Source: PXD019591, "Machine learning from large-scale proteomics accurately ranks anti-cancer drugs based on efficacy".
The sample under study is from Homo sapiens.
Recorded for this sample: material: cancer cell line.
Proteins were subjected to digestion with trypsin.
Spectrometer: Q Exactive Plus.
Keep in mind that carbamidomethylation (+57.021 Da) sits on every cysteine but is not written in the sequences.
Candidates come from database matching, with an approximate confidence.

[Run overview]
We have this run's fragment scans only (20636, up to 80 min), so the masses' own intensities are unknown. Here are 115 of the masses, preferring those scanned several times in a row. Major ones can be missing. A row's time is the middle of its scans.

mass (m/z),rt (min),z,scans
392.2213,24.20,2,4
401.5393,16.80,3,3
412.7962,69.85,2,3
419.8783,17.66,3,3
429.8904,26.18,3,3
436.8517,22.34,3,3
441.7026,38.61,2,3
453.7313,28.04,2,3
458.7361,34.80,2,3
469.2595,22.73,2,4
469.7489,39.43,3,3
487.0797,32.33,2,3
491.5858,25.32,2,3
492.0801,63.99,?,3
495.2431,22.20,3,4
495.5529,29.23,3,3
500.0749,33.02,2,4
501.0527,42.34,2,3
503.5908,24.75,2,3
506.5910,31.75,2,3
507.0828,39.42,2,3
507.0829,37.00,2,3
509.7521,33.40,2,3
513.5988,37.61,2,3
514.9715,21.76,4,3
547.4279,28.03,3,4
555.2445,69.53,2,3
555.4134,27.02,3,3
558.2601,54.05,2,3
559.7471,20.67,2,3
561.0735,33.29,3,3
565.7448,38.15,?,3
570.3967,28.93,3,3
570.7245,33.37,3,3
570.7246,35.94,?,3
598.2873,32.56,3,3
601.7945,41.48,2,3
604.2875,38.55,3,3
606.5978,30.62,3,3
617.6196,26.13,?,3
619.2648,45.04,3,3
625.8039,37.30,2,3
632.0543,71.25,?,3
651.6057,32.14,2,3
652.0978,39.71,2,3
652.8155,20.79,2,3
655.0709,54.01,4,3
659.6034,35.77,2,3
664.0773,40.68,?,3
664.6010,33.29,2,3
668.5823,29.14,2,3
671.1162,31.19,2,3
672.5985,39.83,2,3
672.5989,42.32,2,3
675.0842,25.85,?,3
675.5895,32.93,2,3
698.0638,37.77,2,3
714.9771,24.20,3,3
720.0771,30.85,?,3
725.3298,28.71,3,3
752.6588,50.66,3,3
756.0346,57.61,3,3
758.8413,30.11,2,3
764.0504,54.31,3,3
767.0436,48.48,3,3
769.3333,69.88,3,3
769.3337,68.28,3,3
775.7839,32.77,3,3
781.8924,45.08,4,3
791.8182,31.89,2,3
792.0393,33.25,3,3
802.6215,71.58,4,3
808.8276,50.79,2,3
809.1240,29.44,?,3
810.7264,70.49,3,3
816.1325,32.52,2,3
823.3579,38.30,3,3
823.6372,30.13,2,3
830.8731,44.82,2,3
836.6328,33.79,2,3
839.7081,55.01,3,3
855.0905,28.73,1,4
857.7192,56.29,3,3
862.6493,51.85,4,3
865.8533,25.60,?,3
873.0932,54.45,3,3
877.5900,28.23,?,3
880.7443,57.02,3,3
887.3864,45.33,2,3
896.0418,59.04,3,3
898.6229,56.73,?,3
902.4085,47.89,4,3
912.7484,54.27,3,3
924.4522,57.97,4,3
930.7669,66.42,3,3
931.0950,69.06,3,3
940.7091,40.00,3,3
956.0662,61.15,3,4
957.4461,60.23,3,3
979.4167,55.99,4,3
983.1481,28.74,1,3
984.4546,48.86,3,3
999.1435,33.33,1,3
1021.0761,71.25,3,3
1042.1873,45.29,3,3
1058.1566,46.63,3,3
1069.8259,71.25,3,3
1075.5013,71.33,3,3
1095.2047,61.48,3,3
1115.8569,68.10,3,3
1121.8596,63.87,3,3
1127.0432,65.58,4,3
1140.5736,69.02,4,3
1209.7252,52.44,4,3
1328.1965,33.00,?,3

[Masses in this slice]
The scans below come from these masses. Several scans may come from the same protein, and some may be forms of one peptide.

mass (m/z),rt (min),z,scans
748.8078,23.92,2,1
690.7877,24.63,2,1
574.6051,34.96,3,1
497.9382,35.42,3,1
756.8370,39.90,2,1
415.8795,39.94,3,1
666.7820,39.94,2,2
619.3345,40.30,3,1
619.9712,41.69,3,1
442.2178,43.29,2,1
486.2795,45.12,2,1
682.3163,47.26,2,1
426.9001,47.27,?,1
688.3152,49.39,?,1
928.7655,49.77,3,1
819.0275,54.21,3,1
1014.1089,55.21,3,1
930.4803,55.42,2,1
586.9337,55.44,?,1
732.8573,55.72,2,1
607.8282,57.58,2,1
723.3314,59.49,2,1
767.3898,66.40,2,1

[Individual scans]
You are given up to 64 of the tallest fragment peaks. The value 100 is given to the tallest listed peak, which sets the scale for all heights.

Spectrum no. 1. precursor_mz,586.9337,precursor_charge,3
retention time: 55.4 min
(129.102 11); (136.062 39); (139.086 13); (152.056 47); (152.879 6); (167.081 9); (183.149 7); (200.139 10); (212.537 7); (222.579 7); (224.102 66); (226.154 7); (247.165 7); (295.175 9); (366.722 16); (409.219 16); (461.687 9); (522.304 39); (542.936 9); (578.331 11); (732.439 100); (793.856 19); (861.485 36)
Interpreted peaks: 409.219 y3, 522.304 y4, 732.439 y6, 366.722 y6++, 861.485 y7, 578.331 y10-H3PO4++, 167.081 b2-H3PO4, 224.102 b3-H3PO4, 226.154 int. PK
Best candidate: S(ph)PGPSS(ph)PKEPLLFSR
P(correct): 90%
Other contenders: S(ph)PGPS(ph)SPKEPLLFSR (5%)

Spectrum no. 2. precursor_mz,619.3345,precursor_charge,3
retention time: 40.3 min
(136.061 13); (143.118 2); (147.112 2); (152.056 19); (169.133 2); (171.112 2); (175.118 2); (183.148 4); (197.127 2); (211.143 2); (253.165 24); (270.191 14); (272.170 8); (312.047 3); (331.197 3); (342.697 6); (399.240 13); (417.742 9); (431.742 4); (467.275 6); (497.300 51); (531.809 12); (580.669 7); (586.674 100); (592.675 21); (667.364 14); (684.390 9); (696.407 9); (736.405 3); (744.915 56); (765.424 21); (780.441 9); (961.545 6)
Interpreted peaks: 175.118 y1, 272.170 y2, 684.390 y6, 342.697 y6++, 399.240 y7++, 497.300 y9++, 270.191 b2, 696.407 b6, 667.364 y6-NH3, 780.441 y7-NH3, 531.809 y10-H3PO4++, 744.915 y14-H3PO4++, 253.165 b2-NH3, 765.424 b7-H3PO4, 431.742 b8-H3PO4++, 961.545 b9-H3PO4, 586.674 parent-H3PO4+++, 143.118 int. LG-CO, 169.133 int. PV-CO, 171.112 int. LG, 183.148 int. PI-CO, 197.127 int. PV, 211.143 int. PI
Best candidate: LRPITDS(ph)PVLGAQRPR
P(correct): 99%
Other contenders: nothing close

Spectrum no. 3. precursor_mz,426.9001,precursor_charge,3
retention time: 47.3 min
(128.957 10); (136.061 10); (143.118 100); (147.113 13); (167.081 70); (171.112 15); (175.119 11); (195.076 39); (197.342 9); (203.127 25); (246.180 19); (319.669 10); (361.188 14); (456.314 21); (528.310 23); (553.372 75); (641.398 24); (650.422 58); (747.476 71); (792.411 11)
Interpreted peaks: 147.113 y1, 246.180 y2, 456.314 y4, 553.372 y5, 650.422 y6, 747.476 y7, 171.112 b2, 143.118 a2
Best candidate: AVPS(ph)PPPPPIVK
P(correct): 99%
Other contenders: nothing close

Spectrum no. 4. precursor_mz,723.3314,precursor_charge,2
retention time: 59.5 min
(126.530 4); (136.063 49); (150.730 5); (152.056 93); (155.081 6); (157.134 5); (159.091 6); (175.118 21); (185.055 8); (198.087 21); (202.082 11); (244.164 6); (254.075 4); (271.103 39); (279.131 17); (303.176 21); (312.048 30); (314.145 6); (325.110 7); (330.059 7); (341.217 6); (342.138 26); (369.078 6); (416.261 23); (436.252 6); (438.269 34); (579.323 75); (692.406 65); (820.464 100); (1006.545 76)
Interpreted peaks: 175.118 y1, 303.176 y2, 416.261 y3, 579.323 y4, 692.406 y5, 820.464 y6, 1006.545 y7, 202.082 b2, 369.078 b3, 185.055 b2-NH3, 271.103 b3-H3PO4, 342.138 b4-H3PO4, 159.091 Imm-W
Best candidate: SNS(ph)AWQIYLQR
P(correct): 98%
Other contenders: nothing close

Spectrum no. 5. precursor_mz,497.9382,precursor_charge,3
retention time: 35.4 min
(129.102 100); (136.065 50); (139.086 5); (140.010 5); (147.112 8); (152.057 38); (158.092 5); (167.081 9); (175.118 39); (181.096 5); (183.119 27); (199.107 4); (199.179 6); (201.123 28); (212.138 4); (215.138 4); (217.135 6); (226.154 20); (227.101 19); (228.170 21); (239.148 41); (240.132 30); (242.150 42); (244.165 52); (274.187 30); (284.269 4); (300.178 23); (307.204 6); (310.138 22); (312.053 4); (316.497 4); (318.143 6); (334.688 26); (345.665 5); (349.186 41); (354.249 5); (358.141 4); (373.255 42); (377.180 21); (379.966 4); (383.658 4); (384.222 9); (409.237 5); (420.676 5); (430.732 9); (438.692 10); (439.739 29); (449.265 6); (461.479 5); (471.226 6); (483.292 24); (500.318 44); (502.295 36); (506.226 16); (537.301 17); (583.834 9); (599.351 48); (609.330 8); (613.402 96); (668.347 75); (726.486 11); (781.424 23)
Interpreted peaks: 147.112 y1, 244.165 y2, 500.318 y4, 613.402 y5, 307.204 y5++, 726.486 y6, 228.170 b2, 318.143 b5++, 129.102 y1-H2O, 226.154 y2-H2O, 354.249 y3-H2O, 483.292 y4-NH3, 242.150 y4-NH3++, 583.834 y10-H3PO4++, 537.301 b5-H3PO4, 668.347 b6-H3PO4, 781.424 b7-H3PO4, 358.141 int. PEM, 471.226 int. PEMI
Best candidate: VKT(ph)PEMIIQKPK
P(correct): 99%
Other contenders: nothing close

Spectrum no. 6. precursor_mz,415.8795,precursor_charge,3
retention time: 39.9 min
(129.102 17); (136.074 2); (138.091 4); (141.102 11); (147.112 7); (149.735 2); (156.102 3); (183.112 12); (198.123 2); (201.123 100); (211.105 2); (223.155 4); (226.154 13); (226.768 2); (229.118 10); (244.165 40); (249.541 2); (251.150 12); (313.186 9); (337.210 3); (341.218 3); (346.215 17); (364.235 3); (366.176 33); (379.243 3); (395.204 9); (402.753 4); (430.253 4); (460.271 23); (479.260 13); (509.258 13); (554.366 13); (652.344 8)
Interpreted peaks: 147.112 y1, 244.165 y2, 652.344 y5, 395.204 y6++, 509.258 y8++, 229.118 b2, 129.102 y1-H2O, 226.154 y2-H2O, 313.186 y3-H3PO4, 554.366 y5-H3PO4, 346.215 y6-H3PO4++, 402.753 y7-H3PO4++, 460.271 y8-H3PO4++, 211.105 b2-H2O, 201.123 a2, 223.155 int. LH-CO, 251.150 int. LH, 364.235 int. LHL, 366.176 int. DLH, 379.243 int. HLK, 479.260 int. LDLH
Best candidate: DLDLHLKS(ph)PK
P(correct): 99%
Other contenders: nothing close

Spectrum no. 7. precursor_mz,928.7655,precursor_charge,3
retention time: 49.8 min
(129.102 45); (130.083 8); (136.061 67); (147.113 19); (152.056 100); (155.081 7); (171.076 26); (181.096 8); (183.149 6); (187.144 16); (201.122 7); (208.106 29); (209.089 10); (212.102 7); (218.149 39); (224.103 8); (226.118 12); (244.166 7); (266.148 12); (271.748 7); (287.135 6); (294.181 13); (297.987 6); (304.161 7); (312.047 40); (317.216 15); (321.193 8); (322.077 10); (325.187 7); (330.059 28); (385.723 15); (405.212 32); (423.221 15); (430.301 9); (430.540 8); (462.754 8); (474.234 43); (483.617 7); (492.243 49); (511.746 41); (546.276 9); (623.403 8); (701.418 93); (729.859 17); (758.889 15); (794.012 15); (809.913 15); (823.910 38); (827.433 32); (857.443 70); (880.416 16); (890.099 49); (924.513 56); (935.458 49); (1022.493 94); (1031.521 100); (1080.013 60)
Interpreted peaks: 147.113 y1, 218.149 y2, 317.216 y3, 430.301 y4, 701.418 y7, 1022.493 y10, 511.746 y10++, 226.118 b2, 129.102 y1-H2O, 201.122 y2-NH3, 385.723 y8-H3PO4++, 924.513 y10-H3PO4, 462.754 y10-H3PO4++, 208.106 b2-H2O, 209.089 b2-NH3, 321.193 b3-H2O, 423.221 b4-NH3, 322.077 int. PGS(ph)
Best candidate: QPLTSPGSVS(ph)PSRDSSVPGS(ph)PSSIVAK
P(correct): 30%
Other contenders: QPLTS(ph)PGSVSPSRDSSVPGS(ph)PSSIVAK (30%); QPLTSPGS(ph)VSPSRDSSVPGS(ph)PSSIVAK (10%); QPLTSPGSVSPSRDS(ph)SVPGS(ph)PSSIVAK (10%)

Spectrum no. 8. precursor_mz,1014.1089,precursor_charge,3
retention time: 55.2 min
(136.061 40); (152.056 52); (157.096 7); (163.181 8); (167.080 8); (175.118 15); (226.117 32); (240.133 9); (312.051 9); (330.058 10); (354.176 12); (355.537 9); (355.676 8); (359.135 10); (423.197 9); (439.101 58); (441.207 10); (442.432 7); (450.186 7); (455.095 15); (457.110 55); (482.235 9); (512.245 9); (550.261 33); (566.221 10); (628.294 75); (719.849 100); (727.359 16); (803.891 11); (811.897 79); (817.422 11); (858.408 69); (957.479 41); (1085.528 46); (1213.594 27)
Interpreted peaks: 175.118 y1, 628.294 y5, 727.359 y6, 858.408 y7, 957.479 y8, 1085.528 y9, 1213.594 y10, 719.849 y12++, 811.897 y14++, 355.676 y6-NH3++, 157.096 int. VG, 226.117 int. PQ, 354.176 int. PQQ, 441.207 int. SPQQ, 482.235 int. PQQQ
Best candidate: SGSSGPETFNVGS(ph)MPSPQQQVMVGQMHR
P(correct): 30%
Other contenders: SGSS(ph)GPETFNVGSMPSPQQQVMVGQMHR (20%); SGS(ph)SGPETFNVGSMPSPQQQVMVGQMHR (15%); S(ph)GSSGPETFNVGSMPSPQQQVMVGQMHR (15%)

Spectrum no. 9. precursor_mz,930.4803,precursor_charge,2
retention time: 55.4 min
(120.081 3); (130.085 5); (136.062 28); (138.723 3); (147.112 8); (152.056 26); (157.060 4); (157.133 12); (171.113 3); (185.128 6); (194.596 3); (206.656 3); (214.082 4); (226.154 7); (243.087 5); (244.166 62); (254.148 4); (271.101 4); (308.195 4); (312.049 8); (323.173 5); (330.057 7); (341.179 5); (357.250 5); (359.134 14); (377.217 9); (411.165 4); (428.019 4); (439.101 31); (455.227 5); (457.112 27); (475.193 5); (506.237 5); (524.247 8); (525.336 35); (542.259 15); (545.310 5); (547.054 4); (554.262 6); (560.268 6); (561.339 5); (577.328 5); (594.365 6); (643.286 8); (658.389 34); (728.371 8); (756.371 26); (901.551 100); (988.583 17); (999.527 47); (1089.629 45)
Interpreted peaks: 147.112 y1, 244.166 y2, 357.250 y3, 525.336 y5, 999.527 y9, 185.128 b2, 560.268 b7, 130.085 y1-NH3, 226.154 y2-H2O, 594.365 y6-H3PO4, 901.551 y9-H3PO4, 988.583 y10-H3PO4, 1089.629 y11-H3PO4, 254.148 b3-H2O, 341.179 b4-H2O, 455.227 b6-H2O, 542.259 b7-H2O, 157.133 a2, 308.195 int. PPL, 475.193 int. PPLS(ph), 643.286 int. PPLS(ph)PA
Best candidate: ALSSGGSITSPPLS(ph)PALPK
P(correct): 99%
Other contenders: nothing close

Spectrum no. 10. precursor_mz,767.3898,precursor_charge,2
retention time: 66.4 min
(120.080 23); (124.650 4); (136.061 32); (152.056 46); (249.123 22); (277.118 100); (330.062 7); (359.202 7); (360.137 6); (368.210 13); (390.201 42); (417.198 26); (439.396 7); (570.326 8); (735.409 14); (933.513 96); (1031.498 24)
Interpreted peaks: 359.202 y3, 417.198 y7++, 1031.498 y9, 277.118 b2, 390.201 b3, 735.409 y7-H3PO4, 368.210 y7-H3PO4++, 933.513 y9-H3PO4, 249.123 a2, 120.080 Imm-F
Best candidate: FELLPTPPLS(ph)PSR
P(correct): 85%
Other contenders: nothing close

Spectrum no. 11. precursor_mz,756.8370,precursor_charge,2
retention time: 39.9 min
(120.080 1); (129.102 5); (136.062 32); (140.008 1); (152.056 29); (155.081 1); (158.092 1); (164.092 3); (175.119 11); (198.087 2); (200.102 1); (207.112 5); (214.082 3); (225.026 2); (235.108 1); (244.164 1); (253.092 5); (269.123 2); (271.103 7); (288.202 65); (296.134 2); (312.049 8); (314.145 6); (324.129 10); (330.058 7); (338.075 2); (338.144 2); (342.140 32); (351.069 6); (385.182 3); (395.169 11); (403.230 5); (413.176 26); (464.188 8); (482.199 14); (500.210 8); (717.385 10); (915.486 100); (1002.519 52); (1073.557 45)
Interpreted peaks: 175.119 y1, 288.202 y2, 403.230 y3, 717.385 y7, 915.486 y9, 1002.519 y10, 1073.557 y11, 225.026 b2, 158.092 y1-NH3, 214.082 b3-H3PO4, 271.103 b4-H3PO4, 351.069 b4-H2O, 342.140 b5-H3PO4, 413.176 b6-H3PO4, 500.210 b7-H3PO4, 140.008 a1, 200.102 int. GAA
Best candidate: S(ph)GSGAASPTGSAVDIR
P(correct): 80%
Other contenders: SGS(ph)GAASPTGSAVDIR (20%)

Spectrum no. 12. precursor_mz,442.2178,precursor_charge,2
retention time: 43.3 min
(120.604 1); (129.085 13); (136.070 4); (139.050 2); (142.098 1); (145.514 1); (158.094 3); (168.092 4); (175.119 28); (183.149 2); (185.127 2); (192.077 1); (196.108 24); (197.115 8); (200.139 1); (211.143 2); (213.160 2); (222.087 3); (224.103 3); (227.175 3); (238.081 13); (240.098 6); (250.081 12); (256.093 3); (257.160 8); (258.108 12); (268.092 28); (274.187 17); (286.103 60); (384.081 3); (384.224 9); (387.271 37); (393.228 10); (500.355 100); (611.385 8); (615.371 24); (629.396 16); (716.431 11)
Interpreted peaks: 175.119 y1, 274.187 y2, 387.271 y3, 500.355 y4, 629.396 y5, 716.431 y6, 384.081 b3, 158.094 y1-NH3, 257.160 y2-NH3, 611.385 y5-H2O, 286.103 b3-H3PO4, 393.228 parent-H3PO4++, 213.160 int. LV, 227.175 int. LL
Best candidate: S(ph)SELLVR
P(correct): 95%
Other contenders: SS(ph)ELLVR (5%)

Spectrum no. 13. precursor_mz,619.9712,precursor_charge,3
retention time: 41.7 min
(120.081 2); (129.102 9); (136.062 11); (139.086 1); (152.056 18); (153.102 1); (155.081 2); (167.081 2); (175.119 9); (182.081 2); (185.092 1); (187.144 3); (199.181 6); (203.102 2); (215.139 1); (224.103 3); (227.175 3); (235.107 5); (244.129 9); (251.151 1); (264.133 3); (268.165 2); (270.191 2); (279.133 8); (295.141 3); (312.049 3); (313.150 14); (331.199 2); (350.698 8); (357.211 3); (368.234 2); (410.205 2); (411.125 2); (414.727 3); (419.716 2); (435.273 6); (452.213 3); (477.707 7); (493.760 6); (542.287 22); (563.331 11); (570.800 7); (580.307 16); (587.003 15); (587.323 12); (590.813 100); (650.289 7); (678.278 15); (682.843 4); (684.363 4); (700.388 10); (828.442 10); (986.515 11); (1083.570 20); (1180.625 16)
Interpreted peaks: 175.119 y1, 435.273 y3, 563.331 y4, 700.388 y5, 350.698 y5++, 828.442 y7, 414.727 y7++, 986.515 y9, 493.760 y9++, 1083.570 y10, 542.287 y10++, 1180.625 y11, 590.813 y11++, 244.129 b2, 411.125 b3, 678.278 b6, 313.150 b3-H3PO4, 410.205 b4-H3PO4, 580.307 b6-H3PO4, 650.289 a6, 155.081 int. PG, 167.081 int. PS-H2O, 185.092 int. PS, 268.165 int. PGI, 120.081 Imm-F
Best candidate: KDS(ph)PGIPPSAGAHQLFR
P(correct): 99%
Other contenders: nothing close

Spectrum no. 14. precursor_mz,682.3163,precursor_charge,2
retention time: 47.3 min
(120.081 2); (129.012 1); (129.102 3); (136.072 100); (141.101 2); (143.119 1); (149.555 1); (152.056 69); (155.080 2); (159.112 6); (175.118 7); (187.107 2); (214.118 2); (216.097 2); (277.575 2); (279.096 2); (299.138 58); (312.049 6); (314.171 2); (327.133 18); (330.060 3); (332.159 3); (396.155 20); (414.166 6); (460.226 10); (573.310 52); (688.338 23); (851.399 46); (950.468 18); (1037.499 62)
Interpreted peaks: 175.118 y1, 460.226 y4, 573.310 y5, 688.338 y6, 851.399 y7, 950.468 y8, 1037.499 y9, 327.133 b2, 414.166 b3, 396.155 b3-H2O, 299.138 a2, 159.112 int. SV-CO, 187.107 int. SV, 279.096 int. YD
Best candidate: YYSVYDLGNNR
P(correct): 99%
Other contenders: nothing close

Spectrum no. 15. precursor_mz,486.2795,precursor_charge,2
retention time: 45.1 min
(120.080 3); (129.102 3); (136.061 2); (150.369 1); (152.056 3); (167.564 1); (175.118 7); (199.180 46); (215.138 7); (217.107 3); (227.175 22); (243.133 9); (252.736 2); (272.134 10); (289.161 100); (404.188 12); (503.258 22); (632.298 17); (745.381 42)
Interpreted peaks: 175.118 y1, 289.161 y2, 404.188 y3, 503.258 y4, 632.298 y5, 745.381 y6, 227.175 b2, 272.134 y2-NH3, 199.180 a2, 215.138 int. LE-CO, 243.133 int. LE
Best candidate: ILLEVN(deam)NR
P(correct): 99%
Other contenders: nothing close

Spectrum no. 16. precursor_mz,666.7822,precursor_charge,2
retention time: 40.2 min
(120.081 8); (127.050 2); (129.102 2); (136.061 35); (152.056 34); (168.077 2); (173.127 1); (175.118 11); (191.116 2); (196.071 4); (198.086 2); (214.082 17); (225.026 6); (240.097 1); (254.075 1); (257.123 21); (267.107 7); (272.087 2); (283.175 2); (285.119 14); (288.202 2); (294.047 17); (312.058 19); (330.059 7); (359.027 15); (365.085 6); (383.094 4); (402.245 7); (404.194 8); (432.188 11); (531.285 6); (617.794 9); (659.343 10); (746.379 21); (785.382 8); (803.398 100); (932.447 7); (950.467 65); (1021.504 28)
Interpreted peaks: 175.118 y1, 288.202 y2, 402.245 y3, 531.285 y4, 659.343 y5, 746.379 y6, 803.398 y7, 950.467 y8, 1021.504 y9, 225.026 b2, 312.058 b3, 383.094 b4, 785.382 y7-H2O, 932.447 y8-H2O, 127.050 b2-H3PO4, 214.082 b3-H3PO4, 294.047 b3-H2O, 285.119 b4-H3PO4, 365.085 b4-H2O, 432.188 b5-H3PO4, 617.794 parent-H3PO4++, 120.081 Imm-F
Best candidate: S(ph)GSAFGSQENLR
P(correct): 95%
Other contenders: nothing close

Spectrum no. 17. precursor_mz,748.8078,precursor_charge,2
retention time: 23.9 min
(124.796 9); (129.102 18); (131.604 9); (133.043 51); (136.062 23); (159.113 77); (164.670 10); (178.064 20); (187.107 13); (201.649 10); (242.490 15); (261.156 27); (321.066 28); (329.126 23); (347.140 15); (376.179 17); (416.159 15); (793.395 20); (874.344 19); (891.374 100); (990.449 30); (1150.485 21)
Interpreted peaks: 261.156 y2, 376.179 y3, 891.374 y8, 990.449 y9, 1150.485 y10, 187.107 b2, 347.140 b3, 129.102 y1-H2O, 874.344 y8-NH3, 329.126 b3-H2O, 159.113 a2, 321.066 int. CC, 133.043 Imm-C(cam)
Best candidate: SVCCVSNNAEDNK
P(correct): 99%
Other contenders: nothing close

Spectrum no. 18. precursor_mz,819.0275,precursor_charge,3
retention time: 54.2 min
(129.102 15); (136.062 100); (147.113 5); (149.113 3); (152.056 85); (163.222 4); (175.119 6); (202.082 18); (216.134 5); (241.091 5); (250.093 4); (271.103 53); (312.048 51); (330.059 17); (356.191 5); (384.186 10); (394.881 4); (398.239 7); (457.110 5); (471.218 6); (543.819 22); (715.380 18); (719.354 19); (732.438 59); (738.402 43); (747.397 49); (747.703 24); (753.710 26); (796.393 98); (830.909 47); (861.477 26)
Interpreted peaks: 175.119 y1, 732.438 y6, 861.477 y7, 543.819 y9++, 719.354 y12++, 796.393 y14++, 202.082 b2, 747.397 y14-H3PO4++, 830.909 y15-H3PO4++, 271.103 b3-H3PO4, 384.186 b4-H3PO4, 471.218 b5-H3PO4, 216.134 int. SK
Best candidate: SNS(ph)ISKS(ph)PGPSS(ph)PKEPLLFSR
P(correct): 55%
Other contenders: SNSIS(ph)KS(ph)PGPSS(ph)PKEPLLFSR (15%); SNS(ph)ISKS(ph)PGPS(ph)SPKEPLLFSR (15%)

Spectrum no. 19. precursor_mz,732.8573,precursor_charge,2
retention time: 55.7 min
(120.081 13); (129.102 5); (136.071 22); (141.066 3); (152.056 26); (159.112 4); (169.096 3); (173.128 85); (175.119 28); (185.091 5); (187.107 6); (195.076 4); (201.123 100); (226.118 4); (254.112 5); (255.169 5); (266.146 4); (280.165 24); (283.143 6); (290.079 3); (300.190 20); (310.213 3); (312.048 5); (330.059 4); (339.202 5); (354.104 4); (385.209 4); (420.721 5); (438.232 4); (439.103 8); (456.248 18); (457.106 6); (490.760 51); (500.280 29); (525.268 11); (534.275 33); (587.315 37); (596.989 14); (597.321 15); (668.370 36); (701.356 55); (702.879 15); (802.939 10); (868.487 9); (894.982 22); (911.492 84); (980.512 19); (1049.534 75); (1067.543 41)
Interpreted peaks: 175.119 y1, 500.280 y4, 587.315 y5, 701.356 y6, 911.492 y8, 456.248 y8++, 201.123 b2, 300.190 b3, 980.512 y9-H3PO4, 490.760 y9-H3PO4++, 1067.543 y10-H3PO4, 534.275 y10-H3PO4++, 173.128 a2, 159.112 int. VS-CO, 169.096 int. VS-H2O, 185.091 int. SP, 187.107 int. VS, 354.104 int. VSS(ph)
Best candidate: SIVSS(ph)PLNSPLDR
P(correct): 99%
Other contenders: nothing close

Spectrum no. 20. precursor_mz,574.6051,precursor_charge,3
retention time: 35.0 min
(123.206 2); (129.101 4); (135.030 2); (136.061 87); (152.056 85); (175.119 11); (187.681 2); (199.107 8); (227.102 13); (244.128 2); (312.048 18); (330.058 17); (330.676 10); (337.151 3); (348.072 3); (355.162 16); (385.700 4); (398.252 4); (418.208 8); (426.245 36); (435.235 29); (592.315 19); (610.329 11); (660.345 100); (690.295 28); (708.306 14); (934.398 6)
Interpreted peaks: 175.119 y1, 435.235 y3, 660.345 y5, 330.676 y5++, 708.306 b6, 934.398 b8, 418.208 y3-NH3, 426.245 b4-H3PO4, 610.329 b6-H3PO4, 690.295 b6-H2O, 199.107 int. PE-CO, 227.102 int. PE, 337.151 int. PEQ-H2O, 355.162 int. PEQ
Best candidate: RTS(ph)VPSPEQPQPYR
P(correct): 65%
Other contenders: RT(ph)SVPSPEQPQPYR (20%)

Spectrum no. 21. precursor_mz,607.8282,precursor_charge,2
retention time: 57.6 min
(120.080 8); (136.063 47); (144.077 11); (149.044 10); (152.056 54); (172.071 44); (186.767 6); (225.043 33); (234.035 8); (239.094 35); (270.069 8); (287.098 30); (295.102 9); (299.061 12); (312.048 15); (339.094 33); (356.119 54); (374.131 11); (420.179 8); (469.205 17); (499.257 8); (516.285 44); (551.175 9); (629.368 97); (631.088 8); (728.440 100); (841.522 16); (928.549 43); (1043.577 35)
Interpreted peaks: 516.285 y4, 629.368 y5, 728.440 y6, 841.522 y7, 928.549 y8, 1043.577 y9, 172.071 b1, 287.098 b2, 374.131 b3, 499.257 y4-NH3, 270.069 b2-NH3, 356.119 b3-H2O, 469.205 b4-H2O, 144.077 a1
Best candidate: (carb)-QDSLVINLNR
P(correct): 90%
Other contenders: nothing close

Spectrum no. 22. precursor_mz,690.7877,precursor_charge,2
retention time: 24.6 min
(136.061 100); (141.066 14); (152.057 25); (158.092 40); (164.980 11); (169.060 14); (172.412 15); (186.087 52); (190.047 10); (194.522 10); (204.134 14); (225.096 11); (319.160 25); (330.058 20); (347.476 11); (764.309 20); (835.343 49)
Interpreted peaks: 204.134 y2, 319.160 y3, 764.309 y7, 835.343 y8, 186.087 b2, 169.060 b2-NH3, 158.092 a2
Best candidate: NASCLADSQDN(deam)GK
P(correct): 90%
Other contenders: nothing close

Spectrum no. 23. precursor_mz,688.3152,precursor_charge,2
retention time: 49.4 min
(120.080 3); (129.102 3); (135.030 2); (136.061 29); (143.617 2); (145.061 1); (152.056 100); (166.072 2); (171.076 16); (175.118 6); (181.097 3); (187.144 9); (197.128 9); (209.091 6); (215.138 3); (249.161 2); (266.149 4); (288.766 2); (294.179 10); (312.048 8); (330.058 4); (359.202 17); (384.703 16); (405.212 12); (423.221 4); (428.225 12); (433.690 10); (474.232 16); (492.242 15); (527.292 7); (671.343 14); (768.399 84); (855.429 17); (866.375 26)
Interpreted peaks: 175.118 y1, 359.202 y3, 866.375 y8, 433.690 y8++, 209.091 b2, 423.221 b4, 428.225 y4-H3PO4, 527.292 y5-H3PO4, 671.343 y7-H3PO4, 768.399 y8-H3PO4, 384.703 y8-H3PO4++, 855.429 y9-H3PO4, 405.212 b4-H2O, 492.242 b5-H2O, 181.097 a2, 294.179 a3, 145.061 int. GS, 187.144 int. LT-CO, 197.128 int. LT-H2O, 215.138 int. LT
Best candidate: (pyro)-QPLTSPGSVS(ph)PSR
P(correct): 98%
Other contenders: nothing close

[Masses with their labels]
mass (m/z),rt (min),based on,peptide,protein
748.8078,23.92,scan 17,SVCCVSNNAEDNK,NUP153
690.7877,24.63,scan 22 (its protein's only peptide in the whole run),NASCLADSQDN(deam)GK,NGEF (rests on one peptide)
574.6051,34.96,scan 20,RTS(ph)VPSPEQPQPYR (site uncertain),DENND1A
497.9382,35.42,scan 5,VKT(ph)PEMIIQKPK,AHNAK
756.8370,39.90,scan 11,S(ph)GSGAASPTGSAVDIR (site uncertain),AHNAK
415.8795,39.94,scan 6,DLDLHLKS(ph)PK,AHNAK
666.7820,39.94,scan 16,S(ph)GSAFGSQENLR,DOCK7
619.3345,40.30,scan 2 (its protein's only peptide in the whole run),LRPITDS(ph)PVLGAQRPR,MAT2B (rests on one peptide)
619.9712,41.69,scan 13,KDS(ph)PGIPPSAGAHQLFR,RPS6KA1
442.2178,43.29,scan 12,S(ph)SELLVR (site uncertain),KLC4
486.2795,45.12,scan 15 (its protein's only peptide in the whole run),ILLEVN(deam)NR,ARPC2 (rests on one peptide)
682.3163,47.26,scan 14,YYSVYDLGNNR,PGC
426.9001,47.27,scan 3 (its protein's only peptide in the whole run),AVPS(ph)PPPPPIVK,MYO15B (rests on one peptide)
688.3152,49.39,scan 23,(pyro)-QPLTSPGSVS(ph)PSR,DMTN
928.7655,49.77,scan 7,QPLTSPGSVS(ph)PSRDSSVPGS(ph)PSSIVAK (only a guess),"DMTN, if the peptide is right"
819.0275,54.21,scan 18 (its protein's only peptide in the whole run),SNS(ph)ISKS(ph)PGPSS(ph)PKEPLLFSR (site uncertain),LIMK2 (rests on one peptide)
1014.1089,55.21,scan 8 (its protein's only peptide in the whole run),SGSSGPETFNVGS(ph)MPSPQQQVMVGQMHR (only a guess),"TLN2, if the peptide is right (rests on one peptide)"
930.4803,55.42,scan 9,ALSSGGSITSPPLS(ph)PALPK,GIGYF2
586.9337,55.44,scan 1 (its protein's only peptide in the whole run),S(ph)PGPSS(ph)PKEPLLFSR (site uncertain),LIMK2 (rests on one peptide)
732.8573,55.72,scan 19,SIVSS(ph)PLNSPLDR,NUP153
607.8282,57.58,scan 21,(carb)-QDSLVINLNR,SUPT16H
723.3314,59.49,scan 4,SNS(ph)AWQIYLQR,MINK1
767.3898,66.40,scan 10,FELLPTPPLS(ph)PSR,MYC (or a close relative)

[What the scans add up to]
- Scans 1 and 18: 2 peptides of LIM domain kinase 2 (LIMK2, P53671). These scans cover residues 287-307 of its 638 residues.
- Scans 5, 6 and 11: 3 peptides of Neuroblast differentiation-associated protein AHNAK (AHNAK, Q09666). These scans cover residues 210-225, 488-499 and 2390-2399 of its 5890 residues.
- Scans 17 and 19: 2 peptides of Nuclear pore complex protein Nup153 (NUP153, P49790). These scans cover residues 330-342 and 800-812 of its 1475 residues.